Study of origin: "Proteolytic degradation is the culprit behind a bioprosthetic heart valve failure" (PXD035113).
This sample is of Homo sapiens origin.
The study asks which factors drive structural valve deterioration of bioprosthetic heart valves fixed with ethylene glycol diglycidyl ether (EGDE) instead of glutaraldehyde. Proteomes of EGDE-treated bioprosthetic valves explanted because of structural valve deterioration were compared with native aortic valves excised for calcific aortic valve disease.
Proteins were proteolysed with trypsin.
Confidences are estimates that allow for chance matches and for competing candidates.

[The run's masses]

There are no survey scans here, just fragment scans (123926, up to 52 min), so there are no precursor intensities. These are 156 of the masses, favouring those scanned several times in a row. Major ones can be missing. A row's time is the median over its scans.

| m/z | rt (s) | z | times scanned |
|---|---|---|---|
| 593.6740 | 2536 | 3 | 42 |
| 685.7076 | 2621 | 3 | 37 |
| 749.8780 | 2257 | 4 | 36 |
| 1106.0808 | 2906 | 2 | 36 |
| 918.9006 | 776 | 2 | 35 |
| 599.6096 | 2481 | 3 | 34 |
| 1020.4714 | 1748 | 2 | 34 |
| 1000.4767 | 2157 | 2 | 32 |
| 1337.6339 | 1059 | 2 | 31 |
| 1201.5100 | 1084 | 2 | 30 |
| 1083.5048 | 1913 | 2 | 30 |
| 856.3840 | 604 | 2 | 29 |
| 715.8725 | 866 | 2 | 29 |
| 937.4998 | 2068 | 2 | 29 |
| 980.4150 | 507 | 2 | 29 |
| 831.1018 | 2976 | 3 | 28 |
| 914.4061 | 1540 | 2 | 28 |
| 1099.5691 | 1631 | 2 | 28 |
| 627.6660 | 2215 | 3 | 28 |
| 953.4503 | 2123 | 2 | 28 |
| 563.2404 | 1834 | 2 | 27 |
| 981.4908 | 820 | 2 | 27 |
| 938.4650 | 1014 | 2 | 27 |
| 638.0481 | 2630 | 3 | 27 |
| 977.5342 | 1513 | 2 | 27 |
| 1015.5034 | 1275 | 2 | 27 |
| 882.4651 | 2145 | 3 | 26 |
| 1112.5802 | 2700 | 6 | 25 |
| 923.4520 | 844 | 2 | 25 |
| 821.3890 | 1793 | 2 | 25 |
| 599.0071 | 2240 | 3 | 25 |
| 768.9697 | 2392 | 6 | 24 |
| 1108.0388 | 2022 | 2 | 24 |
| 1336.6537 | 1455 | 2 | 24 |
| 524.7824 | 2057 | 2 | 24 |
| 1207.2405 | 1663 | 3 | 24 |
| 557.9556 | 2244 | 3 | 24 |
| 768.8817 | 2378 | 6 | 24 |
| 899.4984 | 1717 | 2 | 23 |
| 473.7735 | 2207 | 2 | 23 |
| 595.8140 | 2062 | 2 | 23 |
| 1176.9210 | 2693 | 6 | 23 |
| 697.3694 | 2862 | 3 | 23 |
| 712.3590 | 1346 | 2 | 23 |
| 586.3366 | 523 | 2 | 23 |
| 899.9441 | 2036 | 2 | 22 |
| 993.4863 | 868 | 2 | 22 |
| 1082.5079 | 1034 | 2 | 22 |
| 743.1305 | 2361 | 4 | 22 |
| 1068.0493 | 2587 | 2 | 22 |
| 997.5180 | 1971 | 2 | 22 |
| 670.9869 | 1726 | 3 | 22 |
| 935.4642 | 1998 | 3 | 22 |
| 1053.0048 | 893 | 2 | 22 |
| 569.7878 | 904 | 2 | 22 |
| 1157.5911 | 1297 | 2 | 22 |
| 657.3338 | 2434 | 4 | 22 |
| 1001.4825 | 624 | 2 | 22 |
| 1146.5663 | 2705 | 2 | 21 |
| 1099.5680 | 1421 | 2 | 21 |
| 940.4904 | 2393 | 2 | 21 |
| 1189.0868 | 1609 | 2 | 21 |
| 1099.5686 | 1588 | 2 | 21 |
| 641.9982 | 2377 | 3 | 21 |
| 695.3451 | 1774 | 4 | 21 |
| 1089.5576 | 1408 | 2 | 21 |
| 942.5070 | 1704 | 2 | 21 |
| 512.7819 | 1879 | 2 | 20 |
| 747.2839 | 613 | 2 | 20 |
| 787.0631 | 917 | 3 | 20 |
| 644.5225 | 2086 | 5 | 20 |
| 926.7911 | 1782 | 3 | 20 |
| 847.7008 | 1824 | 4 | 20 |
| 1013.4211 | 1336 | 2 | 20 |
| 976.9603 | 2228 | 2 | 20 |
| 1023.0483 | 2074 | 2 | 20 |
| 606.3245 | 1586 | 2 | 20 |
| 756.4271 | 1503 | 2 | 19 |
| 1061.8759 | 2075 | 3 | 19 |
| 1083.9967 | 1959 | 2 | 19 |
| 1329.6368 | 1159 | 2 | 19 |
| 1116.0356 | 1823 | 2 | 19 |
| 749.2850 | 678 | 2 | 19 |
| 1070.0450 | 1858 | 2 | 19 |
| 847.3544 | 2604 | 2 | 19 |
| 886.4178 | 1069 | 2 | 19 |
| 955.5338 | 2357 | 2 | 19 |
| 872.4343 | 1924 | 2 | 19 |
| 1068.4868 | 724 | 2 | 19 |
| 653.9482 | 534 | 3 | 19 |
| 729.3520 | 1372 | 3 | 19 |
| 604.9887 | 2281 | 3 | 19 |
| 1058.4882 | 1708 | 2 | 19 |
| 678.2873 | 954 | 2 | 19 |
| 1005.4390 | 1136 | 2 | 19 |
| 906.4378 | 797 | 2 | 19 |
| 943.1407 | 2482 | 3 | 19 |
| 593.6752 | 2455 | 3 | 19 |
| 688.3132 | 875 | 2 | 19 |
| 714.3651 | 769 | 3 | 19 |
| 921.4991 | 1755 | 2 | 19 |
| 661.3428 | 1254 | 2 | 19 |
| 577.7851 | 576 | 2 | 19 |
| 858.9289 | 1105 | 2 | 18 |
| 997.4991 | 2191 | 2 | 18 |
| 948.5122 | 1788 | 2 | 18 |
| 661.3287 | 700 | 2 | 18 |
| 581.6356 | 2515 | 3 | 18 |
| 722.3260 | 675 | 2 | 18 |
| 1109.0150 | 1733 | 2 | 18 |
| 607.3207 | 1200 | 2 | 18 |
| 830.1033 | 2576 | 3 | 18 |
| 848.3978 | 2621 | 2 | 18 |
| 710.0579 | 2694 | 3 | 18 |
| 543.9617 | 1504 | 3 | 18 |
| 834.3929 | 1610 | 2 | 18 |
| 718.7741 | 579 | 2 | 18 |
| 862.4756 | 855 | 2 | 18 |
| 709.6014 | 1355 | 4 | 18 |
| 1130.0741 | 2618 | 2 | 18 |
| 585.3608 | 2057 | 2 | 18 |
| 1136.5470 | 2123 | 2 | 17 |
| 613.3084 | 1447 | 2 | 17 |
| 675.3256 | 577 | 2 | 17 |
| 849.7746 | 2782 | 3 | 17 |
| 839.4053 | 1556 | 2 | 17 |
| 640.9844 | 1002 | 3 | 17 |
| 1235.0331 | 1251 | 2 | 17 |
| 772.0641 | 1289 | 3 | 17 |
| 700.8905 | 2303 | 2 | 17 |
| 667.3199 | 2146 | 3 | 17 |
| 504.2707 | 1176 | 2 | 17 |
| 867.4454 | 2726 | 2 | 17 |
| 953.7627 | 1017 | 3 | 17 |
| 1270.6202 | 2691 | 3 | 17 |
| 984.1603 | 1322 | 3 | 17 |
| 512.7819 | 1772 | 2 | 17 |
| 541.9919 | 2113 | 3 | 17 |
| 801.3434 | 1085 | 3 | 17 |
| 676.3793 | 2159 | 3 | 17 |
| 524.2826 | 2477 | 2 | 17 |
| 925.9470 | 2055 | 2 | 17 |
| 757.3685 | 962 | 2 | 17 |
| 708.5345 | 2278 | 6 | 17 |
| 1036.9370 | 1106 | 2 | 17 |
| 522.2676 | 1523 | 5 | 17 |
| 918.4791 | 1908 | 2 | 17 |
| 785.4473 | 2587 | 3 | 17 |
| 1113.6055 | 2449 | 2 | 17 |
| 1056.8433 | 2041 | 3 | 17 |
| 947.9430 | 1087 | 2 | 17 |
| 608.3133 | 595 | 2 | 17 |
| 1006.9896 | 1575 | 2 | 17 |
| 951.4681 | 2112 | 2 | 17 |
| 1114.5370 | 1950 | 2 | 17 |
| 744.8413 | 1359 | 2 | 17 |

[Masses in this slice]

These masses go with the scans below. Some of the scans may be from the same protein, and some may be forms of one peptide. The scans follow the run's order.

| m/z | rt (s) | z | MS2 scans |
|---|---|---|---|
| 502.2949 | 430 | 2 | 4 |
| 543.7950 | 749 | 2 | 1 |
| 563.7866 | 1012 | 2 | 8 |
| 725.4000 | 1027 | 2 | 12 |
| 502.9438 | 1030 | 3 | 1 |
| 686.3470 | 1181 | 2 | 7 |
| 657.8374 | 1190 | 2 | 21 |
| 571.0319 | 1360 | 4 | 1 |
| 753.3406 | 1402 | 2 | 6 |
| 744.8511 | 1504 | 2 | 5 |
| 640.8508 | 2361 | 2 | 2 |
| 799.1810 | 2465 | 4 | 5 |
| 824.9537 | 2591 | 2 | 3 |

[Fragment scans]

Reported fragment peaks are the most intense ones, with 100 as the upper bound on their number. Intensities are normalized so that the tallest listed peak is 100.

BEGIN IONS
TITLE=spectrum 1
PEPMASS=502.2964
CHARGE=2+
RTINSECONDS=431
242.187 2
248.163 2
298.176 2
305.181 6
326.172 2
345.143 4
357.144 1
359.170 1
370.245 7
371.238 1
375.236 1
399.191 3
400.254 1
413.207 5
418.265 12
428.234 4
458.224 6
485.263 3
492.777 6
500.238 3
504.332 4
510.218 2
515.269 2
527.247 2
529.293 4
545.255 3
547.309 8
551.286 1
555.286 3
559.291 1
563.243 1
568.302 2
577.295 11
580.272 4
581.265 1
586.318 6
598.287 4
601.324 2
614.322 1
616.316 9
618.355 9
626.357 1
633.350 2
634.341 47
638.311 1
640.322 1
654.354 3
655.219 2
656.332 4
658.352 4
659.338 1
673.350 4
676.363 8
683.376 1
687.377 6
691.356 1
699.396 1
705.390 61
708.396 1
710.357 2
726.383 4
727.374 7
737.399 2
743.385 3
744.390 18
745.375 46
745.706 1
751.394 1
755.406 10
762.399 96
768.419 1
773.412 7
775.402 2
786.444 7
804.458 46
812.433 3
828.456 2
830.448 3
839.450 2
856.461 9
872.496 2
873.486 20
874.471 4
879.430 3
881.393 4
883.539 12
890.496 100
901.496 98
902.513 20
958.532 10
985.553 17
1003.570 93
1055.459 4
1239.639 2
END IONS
Candidate: IKQSELSAK, fairly confident
Assigned peaks: 305.181 is y3, 418.265 is y4, 547.309 is y5, 634.341 is y6, 762.399 is y7, 890.496 is y8, 242.187 is b2, 370.245 is b3, 586.318 is b5, 699.396 is b6, 786.444 is b7, 400.254 is y4-18, 529.293 is y5-18, 744.390 is y7-18, 745.375 is y7-17, 872.496 is y8-18, 568.302 is b5-18, 768.419 is b7-18, 839.450 is b8-18, 345.143 is internal QSE, 458.224 is internal QSEL
Probable second peptide in the scan: TPVSDRVTK [z=2] - 248.163 is y2, 298.176 is b3, 500.238 is b5, 618.355 is y5, 656.332 is b6, 705.390 is y6, 755.406 is b7, 804.458 is y7

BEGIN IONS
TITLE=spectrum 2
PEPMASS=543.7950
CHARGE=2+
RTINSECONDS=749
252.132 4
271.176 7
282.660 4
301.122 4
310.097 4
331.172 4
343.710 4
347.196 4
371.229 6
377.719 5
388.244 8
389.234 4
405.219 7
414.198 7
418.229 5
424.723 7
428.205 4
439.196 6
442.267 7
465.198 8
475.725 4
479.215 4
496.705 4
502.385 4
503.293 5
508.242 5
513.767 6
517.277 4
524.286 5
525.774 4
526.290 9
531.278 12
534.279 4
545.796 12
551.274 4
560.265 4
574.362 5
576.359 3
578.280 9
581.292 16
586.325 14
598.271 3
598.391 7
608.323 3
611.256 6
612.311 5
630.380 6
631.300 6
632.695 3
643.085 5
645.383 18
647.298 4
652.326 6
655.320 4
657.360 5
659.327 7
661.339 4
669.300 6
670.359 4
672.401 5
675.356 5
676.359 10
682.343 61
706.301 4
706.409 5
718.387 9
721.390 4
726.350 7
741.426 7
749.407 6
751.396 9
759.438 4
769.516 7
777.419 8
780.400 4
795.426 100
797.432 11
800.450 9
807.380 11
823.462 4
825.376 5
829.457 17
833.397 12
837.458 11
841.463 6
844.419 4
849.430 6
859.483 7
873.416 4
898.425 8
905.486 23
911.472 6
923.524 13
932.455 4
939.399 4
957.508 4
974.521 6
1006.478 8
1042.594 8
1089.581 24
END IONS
Candidate: YKLTYAEAK, confident
Assigned peaks: 347.196 is y3, 418.229 is y4, 581.292 is y5, 682.343 is y6, 795.426 is y7, 923.524 is y8, 777.419 is y7-18, 652.326 is b5-17, 465.198 is internal TYAE

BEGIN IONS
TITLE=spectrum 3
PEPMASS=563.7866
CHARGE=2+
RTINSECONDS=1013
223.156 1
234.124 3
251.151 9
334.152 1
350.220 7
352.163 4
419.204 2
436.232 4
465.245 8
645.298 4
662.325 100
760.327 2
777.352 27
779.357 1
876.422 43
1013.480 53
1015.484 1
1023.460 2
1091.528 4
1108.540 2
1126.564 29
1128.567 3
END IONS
Candidate: LHVDPENFR, confident
Assigned peaks: 436.232 is y3, 662.325 is y5, 777.352 is y6, 876.422 is y7, 1013.480 is y8, 251.151 is b2, 350.220 is b3, 465.245 is b4, 419.204 is y3-17, 645.298 is y5-17, 760.327 is y6-17, 223.156 is a2, 1126.564 is prec, 352.163 is internal HVD

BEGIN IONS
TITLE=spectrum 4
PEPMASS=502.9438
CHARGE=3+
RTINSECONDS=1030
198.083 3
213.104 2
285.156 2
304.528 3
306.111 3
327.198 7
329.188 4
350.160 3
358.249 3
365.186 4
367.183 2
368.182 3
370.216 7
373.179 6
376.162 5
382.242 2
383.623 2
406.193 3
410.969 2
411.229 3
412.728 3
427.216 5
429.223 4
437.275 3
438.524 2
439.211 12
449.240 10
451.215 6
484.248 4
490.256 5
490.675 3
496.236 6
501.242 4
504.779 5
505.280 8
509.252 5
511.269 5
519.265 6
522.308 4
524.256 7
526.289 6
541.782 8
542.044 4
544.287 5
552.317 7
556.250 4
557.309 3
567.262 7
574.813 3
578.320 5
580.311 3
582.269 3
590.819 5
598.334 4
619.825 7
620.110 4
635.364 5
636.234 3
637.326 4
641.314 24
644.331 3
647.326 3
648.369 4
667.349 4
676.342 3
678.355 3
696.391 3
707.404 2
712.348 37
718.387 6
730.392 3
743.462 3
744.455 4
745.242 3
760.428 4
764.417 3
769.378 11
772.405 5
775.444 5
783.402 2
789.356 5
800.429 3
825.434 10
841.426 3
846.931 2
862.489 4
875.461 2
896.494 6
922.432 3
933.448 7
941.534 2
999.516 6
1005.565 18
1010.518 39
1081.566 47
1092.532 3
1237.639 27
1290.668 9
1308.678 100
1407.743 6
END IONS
Candidate: VVAGVANALAHKYH[Carbamidomethyl], tentative or VVAGVANALAH[Carbamidomethyl]KYH, doubtful
The doubt is over which residue is modified.
Assigned peaks, taking the likeliest candidate: 376.162 is y2, 641.314 is y4, 712.348 is y5, 825.434 is y6, 1010.518 is y8, 1081.566 is y9, 590.819 is y10^2, 1237.639 is y11, 1308.678 is y12, 1407.743 is y13, 327.198 is b4, 285.156 is internal VAN, 429.223 is internal HKY

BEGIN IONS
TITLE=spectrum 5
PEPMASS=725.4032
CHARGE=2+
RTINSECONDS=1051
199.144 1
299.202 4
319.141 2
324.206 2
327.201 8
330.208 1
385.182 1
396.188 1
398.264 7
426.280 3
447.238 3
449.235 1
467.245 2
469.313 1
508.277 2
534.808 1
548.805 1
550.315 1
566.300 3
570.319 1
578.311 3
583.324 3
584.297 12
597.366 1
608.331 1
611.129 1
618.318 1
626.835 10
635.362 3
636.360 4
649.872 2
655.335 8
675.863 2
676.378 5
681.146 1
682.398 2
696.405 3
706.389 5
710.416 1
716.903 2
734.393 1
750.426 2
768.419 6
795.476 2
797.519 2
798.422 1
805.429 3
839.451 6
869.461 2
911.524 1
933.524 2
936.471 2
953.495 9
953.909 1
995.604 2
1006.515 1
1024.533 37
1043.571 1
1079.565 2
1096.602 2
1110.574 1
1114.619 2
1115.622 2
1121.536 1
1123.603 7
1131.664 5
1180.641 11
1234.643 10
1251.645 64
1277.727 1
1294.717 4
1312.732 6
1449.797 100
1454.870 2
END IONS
Candidate: VVAGVANALAHKYH, confident
Assigned peaks: 319.141 is y2, 447.238 is y3, 584.297 is y4, 655.335 is y5, 768.419 is y6, 839.451 is y7, 953.495 is y8, 1024.533 is y9, 1123.603 is y10, 1180.641 is y11, 1251.645 is y12, 675.863 is y13^2, 199.144 is b2, 327.201 is b4, 682.398 is b8, 795.476 is b9, 1131.664 is b12, 1294.717 is b13, 936.471 is y8-17, 1234.643 is y12-17, 1114.619 is b12-17, 1449.797 is prec, 1115.622 is b12-17 13C

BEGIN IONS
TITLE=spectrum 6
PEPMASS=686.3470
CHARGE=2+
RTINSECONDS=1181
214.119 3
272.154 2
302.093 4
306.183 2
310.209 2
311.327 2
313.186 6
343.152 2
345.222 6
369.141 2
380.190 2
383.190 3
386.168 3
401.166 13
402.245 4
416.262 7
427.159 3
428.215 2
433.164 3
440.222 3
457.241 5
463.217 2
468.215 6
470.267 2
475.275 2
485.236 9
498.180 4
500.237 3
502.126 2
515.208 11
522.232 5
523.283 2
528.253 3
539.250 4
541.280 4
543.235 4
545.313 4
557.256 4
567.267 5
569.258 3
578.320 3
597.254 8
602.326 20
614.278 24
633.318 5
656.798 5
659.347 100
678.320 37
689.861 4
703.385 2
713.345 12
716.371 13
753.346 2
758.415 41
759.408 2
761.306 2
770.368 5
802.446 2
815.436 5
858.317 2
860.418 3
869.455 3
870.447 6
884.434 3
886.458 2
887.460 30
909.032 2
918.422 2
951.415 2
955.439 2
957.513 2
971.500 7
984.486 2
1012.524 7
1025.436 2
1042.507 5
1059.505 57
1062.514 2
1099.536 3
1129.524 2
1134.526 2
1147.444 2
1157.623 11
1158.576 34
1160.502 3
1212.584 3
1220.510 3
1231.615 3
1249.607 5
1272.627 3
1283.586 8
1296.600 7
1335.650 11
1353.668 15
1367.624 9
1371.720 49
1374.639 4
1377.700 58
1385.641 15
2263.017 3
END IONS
Candidate: VNVD[Carbamidomethyl]EVGGEALGR, leaning
Assigned peaks: 345.222 is y3, 416.262 is y4, 602.326 is y6, 659.347 is y7, 758.415 is y8, 887.460 is y9, 1059.505 is y10, 1158.576 is y11, 1272.627 is y12, 214.119 is b2, 313.186 is b3, 485.236 is b4, 614.278 is b5, 713.345 is b6, 770.368 is b7, 869.455 is y9-18, 597.254 is b5-17, 753.346 is b7-17, 457.241 is a4, 386.168 is internal NVD[Carbamidomethyl], 401.166 is internal VD[Carbamidomethyl]E, 500.237 is internal VD[Carbamidomethyl]EV, 515.208 is internal NVD[Carbamidomethyl]E

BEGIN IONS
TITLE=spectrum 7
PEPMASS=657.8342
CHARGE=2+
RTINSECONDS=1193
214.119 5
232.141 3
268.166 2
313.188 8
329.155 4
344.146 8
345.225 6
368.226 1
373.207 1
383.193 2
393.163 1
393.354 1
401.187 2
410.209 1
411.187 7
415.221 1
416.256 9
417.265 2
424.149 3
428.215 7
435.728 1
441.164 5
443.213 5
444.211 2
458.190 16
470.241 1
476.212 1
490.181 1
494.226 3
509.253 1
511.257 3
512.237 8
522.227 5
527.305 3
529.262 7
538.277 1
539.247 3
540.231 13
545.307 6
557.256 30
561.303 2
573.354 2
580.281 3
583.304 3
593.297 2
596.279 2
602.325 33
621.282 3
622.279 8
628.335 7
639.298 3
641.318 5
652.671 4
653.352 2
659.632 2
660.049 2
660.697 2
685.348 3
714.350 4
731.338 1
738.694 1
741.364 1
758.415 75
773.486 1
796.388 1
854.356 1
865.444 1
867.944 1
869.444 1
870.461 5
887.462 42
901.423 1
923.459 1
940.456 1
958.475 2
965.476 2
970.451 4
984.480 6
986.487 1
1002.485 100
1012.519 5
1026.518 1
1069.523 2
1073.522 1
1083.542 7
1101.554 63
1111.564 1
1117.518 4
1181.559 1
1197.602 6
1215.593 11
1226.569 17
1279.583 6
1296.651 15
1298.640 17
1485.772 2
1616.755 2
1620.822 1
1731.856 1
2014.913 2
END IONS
Candidate: VNVDEVGGEALGR, confident
Assigned peaks: 232.141 is y2, 345.225 is y3, 416.256 is y4, 545.307 is y5, 602.325 is y6, 758.415 is y8, 887.462 is y9, 1002.485 is y10, 1101.554 is y11, 1215.593 is y12, 214.119 is b2, 313.188 is b3, 428.215 is b4, 557.256 is b5, 970.451 is b10, 1083.542 is b11, 869.444 is y9-18, 984.480 is y10-18, 1197.602 is y12-18, 410.209 is b4-18, 411.187 is b4-17, 539.247 is b5-18, 540.231 is b5-17, 639.298 is b6-17, 529.262 is a5, 344.146 is internal VDE, 443.213 is internal VDEV, 458.190 is internal NVDE

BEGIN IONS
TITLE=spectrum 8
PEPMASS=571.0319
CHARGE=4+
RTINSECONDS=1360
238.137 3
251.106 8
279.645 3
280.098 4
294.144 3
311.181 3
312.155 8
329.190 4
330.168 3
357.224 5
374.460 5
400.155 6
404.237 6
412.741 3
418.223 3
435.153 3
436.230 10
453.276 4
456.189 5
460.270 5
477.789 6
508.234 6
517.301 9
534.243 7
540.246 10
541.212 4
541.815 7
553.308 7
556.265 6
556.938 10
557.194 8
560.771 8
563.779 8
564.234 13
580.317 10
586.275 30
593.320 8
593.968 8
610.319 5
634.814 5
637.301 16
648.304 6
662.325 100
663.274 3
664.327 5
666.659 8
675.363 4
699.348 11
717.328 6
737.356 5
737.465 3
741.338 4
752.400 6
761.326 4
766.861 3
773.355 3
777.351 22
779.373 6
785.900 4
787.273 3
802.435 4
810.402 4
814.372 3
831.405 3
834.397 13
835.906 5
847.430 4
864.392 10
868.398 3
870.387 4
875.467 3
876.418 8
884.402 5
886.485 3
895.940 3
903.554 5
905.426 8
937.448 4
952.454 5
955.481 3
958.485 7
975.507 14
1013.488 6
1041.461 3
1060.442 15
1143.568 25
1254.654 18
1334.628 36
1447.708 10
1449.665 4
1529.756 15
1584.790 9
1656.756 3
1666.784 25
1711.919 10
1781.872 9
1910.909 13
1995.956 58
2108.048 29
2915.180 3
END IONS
Relative to scan 3, the neutral mass is about 1154.54 Da heavier. Recurring here: that scan's y3, y5, y6, y7 and y8.
Candidate: ATLSELHC[Carbamidomethyl]DKLHVDPENFR, confident
Assigned peaks: 436.230 is y3, 662.325 is y5, 777.351 is y6, 876.418 is y7, 1013.488 is y8, 563.779 is y9^2, 1254.654 is y10, 1666.784 is y13, 556.265 is y13^3, 593.968 is y14^3, 1995.956 is y16, 737.356 is y18^3, 752.400 is b7, 634.814 is b11^2, 810.402 is b14^2, 312.155 is internal VDP, 330.168 is internal LSE

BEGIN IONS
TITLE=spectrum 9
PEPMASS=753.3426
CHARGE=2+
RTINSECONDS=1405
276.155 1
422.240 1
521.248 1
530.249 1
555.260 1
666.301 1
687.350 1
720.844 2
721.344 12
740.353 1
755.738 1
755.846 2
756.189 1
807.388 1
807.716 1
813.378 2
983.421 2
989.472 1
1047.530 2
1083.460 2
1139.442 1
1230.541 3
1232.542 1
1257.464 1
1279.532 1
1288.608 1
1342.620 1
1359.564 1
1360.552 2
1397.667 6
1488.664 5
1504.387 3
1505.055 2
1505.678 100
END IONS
Candidate: M[Oxidation]REWFSETFQ[Deamidated]K, tentative
Assigned peaks: 276.155 is y2, 740.353 is y6, 1083.460 is b8, 1230.541 is b9, 1359.564 is b10, 721.344 is prec-64^2, 1505.678 is prec

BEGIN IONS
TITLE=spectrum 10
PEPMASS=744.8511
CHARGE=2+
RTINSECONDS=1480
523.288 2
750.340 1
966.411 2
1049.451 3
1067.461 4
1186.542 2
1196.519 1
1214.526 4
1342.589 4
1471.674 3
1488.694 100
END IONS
Candidate: MREWFSETFQK, confident
Assigned peaks: 523.288 is y4, 750.340 is b5, 966.411 is b7, 1067.461 is b8, 1214.526 is b9, 1342.589 is b10, 1049.451 is b8-18, 1196.519 is b9-18, 1186.542 is a9, 1488.694 is prec

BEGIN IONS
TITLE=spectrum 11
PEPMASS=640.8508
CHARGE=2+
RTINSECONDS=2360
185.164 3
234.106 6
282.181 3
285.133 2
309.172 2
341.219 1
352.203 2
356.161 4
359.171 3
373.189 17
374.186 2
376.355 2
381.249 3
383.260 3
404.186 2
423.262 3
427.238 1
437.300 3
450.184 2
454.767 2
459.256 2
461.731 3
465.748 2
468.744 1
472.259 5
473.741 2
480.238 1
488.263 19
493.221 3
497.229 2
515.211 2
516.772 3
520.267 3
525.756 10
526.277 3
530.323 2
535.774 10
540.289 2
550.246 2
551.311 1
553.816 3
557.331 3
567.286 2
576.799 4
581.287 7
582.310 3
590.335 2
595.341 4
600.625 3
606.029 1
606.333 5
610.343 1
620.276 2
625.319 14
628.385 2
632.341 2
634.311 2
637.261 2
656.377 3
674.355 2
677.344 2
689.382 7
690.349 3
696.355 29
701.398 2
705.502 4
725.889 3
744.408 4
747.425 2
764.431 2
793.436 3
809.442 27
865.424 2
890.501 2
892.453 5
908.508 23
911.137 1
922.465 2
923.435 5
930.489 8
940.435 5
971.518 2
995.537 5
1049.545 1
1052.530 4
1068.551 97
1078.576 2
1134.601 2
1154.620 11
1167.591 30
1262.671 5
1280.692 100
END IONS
Candidate: LVC[Carbamidomethyl]VLAHHFGK, confident
Assigned peaks: 488.263 is y4, 625.319 is y5, 696.355 is y6, 809.442 is y7, 908.508 is y8, 1068.551 is y9, 1167.591 is y10, 373.189 is b3, 472.259 is b4, 656.377 is b6, 793.436 is b7, 930.489 is b8, 465.748 is b8^2, 1134.601 is b10, 185.164 is a2, 628.385 is a6, 632.341 is prec-17^2, 1280.692 is prec, 285.133 is internal HF, 359.171 is internal VC[Carbamidomethyl]V

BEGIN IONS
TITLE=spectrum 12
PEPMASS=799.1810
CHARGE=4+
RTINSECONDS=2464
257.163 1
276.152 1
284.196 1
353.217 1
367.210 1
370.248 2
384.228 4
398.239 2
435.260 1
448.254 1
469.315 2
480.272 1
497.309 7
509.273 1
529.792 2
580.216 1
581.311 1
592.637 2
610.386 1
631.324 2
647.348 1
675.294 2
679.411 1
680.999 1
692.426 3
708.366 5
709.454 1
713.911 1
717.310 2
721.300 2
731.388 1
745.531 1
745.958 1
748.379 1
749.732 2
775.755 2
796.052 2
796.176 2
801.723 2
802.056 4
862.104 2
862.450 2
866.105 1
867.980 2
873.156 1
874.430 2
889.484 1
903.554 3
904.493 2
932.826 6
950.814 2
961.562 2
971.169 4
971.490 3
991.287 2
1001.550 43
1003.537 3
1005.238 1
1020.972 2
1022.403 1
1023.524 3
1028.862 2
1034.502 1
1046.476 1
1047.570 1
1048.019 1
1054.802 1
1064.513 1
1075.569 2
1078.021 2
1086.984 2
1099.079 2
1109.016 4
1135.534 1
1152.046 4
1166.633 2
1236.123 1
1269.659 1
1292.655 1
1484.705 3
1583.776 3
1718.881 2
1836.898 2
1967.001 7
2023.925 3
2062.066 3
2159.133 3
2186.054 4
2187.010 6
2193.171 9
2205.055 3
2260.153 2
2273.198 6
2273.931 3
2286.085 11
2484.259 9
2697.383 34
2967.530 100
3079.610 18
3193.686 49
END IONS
Candidate: LLGNVLVC[Carbamidomethyl]VLAHHFGK[Carbamidomethyl]EFTPPVQAAYQK, doubtful or LLGNVLVC[Carbamidomethyl]VLAH[Carbamidomethyl]HFGKEFTPPVQAAYQK, doubtful or LLGNVLVC[Carbamidomethyl]VLAHH[Carbamidomethyl]FGKEFTPPVQAAYQK, doubtful or LLGNVLVC[Carbamidomethyl]VLAHHFGKE[Carbamidomethyl]FTPPVQAAYQK, doubtful
The doubt is over which residue is modified.
Assigned peaks, taking the likeliest candidate: 509.273 is y4, 708.366 is y6, 904.493 is y8, 1001.550 is y9, 775.755 is y20^3, 1292.655 is y22^2, 862.104 is y22^3, 2697.383 is y23, 932.826 is y24^3, 2967.530 is y26, 284.196 is b3, 398.239 is b4, 497.309 is b5, 610.386 is b6, 709.454 is b7, 713.911 is b13^2, 2193.171 is b19, 257.163 is y2-18, 1048.019 is y18-18^2, 692.426 is b7-17, 2273.198 is b20-17, 469.315 is a5, 3193.686 is prec

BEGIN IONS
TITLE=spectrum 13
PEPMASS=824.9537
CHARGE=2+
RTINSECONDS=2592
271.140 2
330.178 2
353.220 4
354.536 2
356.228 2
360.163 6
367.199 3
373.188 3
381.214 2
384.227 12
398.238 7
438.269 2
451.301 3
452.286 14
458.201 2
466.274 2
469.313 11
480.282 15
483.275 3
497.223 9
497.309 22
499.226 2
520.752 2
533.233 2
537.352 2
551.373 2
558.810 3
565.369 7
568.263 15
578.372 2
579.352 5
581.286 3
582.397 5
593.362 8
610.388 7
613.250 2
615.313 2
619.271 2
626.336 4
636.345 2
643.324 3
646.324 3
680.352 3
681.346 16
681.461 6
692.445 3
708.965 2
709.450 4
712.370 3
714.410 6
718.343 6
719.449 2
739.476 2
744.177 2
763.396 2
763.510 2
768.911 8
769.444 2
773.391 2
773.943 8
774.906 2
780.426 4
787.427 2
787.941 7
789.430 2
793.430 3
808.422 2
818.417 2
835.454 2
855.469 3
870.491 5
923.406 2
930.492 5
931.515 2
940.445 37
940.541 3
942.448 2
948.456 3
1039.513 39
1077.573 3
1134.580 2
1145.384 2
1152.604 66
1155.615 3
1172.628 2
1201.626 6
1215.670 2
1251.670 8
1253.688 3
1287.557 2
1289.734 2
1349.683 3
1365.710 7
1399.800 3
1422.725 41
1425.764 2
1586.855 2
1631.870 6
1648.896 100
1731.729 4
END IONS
Candidate: LLGNVLVC[Carbamidomethyl]VLAHHFG, confident
Assigned peaks: 360.163 is y3, 497.223 is y4, 568.263 is y5, 681.346 is y6, 780.426 is y7, 940.445 is y8, 1039.513 is y9, 1152.604 is y10, 1251.670 is y11, 626.336 is y11^2, 1365.710 is y12, 1422.725 is y13, 398.238 is b4, 497.309 is b5, 610.388 is b6, 709.450 is b7, 1289.734 is b12, 787.427 is b14^2, 381.214 is b4-17, 480.282 is b5-17, 593.362 is b6-17, 692.445 is b7-17, 469.313 is a5, 582.397 is a6, 681.461 is a7, 1648.896 is prec, 271.140 is internal GNV, 373.188 is internal LVC[Carbamidomethyl]

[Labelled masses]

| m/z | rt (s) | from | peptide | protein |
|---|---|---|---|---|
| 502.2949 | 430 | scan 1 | IKQSELSAK | APOC1 |
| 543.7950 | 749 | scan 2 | YKLTYAEAK | TNFAIP6 |
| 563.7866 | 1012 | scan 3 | LHVDPENFR | HBB (or a close relative) |
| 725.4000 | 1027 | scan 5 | VVAGVANALAHKYH | HBB (or a close relative) |
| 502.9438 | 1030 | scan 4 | VVAGVANALAHKYH[Carbamidomethyl] (uncertain) | HBB (or a close relative), if the peptide is right |
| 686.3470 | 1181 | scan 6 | VNVD[Carbamidomethyl]EVGGEALGR (uncertain) | HBB (or a close relative), if the peptide is right |
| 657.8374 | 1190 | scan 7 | VNVDEVGGEALGR | HBB (or a close relative) |
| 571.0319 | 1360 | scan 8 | ATLSELHC[Carbamidomethyl]DKLHVDPENFR | HBB (or a close relative) |
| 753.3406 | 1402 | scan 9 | M[Oxidation]REWFSETFQ[Deamidated]K (uncertain) | APOC1, if the peptide is right |
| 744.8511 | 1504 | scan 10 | MREWFSETFQK | APOC1 |
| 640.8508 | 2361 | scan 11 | LVC[Carbamidomethyl]VLAHHFGK | HBB (or a close relative) |
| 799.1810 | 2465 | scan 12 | LLGNVLVC[Carbamidomethyl]VLAHHFGK[Carbamidomethyl]EFTPPVQAAYQK (only a guess) | HBB (or a close relative), if the peptide is right |
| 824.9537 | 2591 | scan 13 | LLGNVLVC[Carbamidomethyl]VLAHHFG | HBB (or a close relative) |

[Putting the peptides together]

- Scans 1 and 10: 2 peptides of Apolipoprotein C-I (APOC1, P02654). These scans cover residues 55-74 of its 83 residues. Scan 9 may belong here too.
- Scans 3, 5, 7, 8, 11 and 13: 6 peptides of Hemoglobin subunit beta (HBB, P68871). These scans cover residues 19-31, 87-121 and 134-147 of its 147 residues. 2 of the peptides could also come from a close relative. Scans 4, 6 and 12 may belong here too.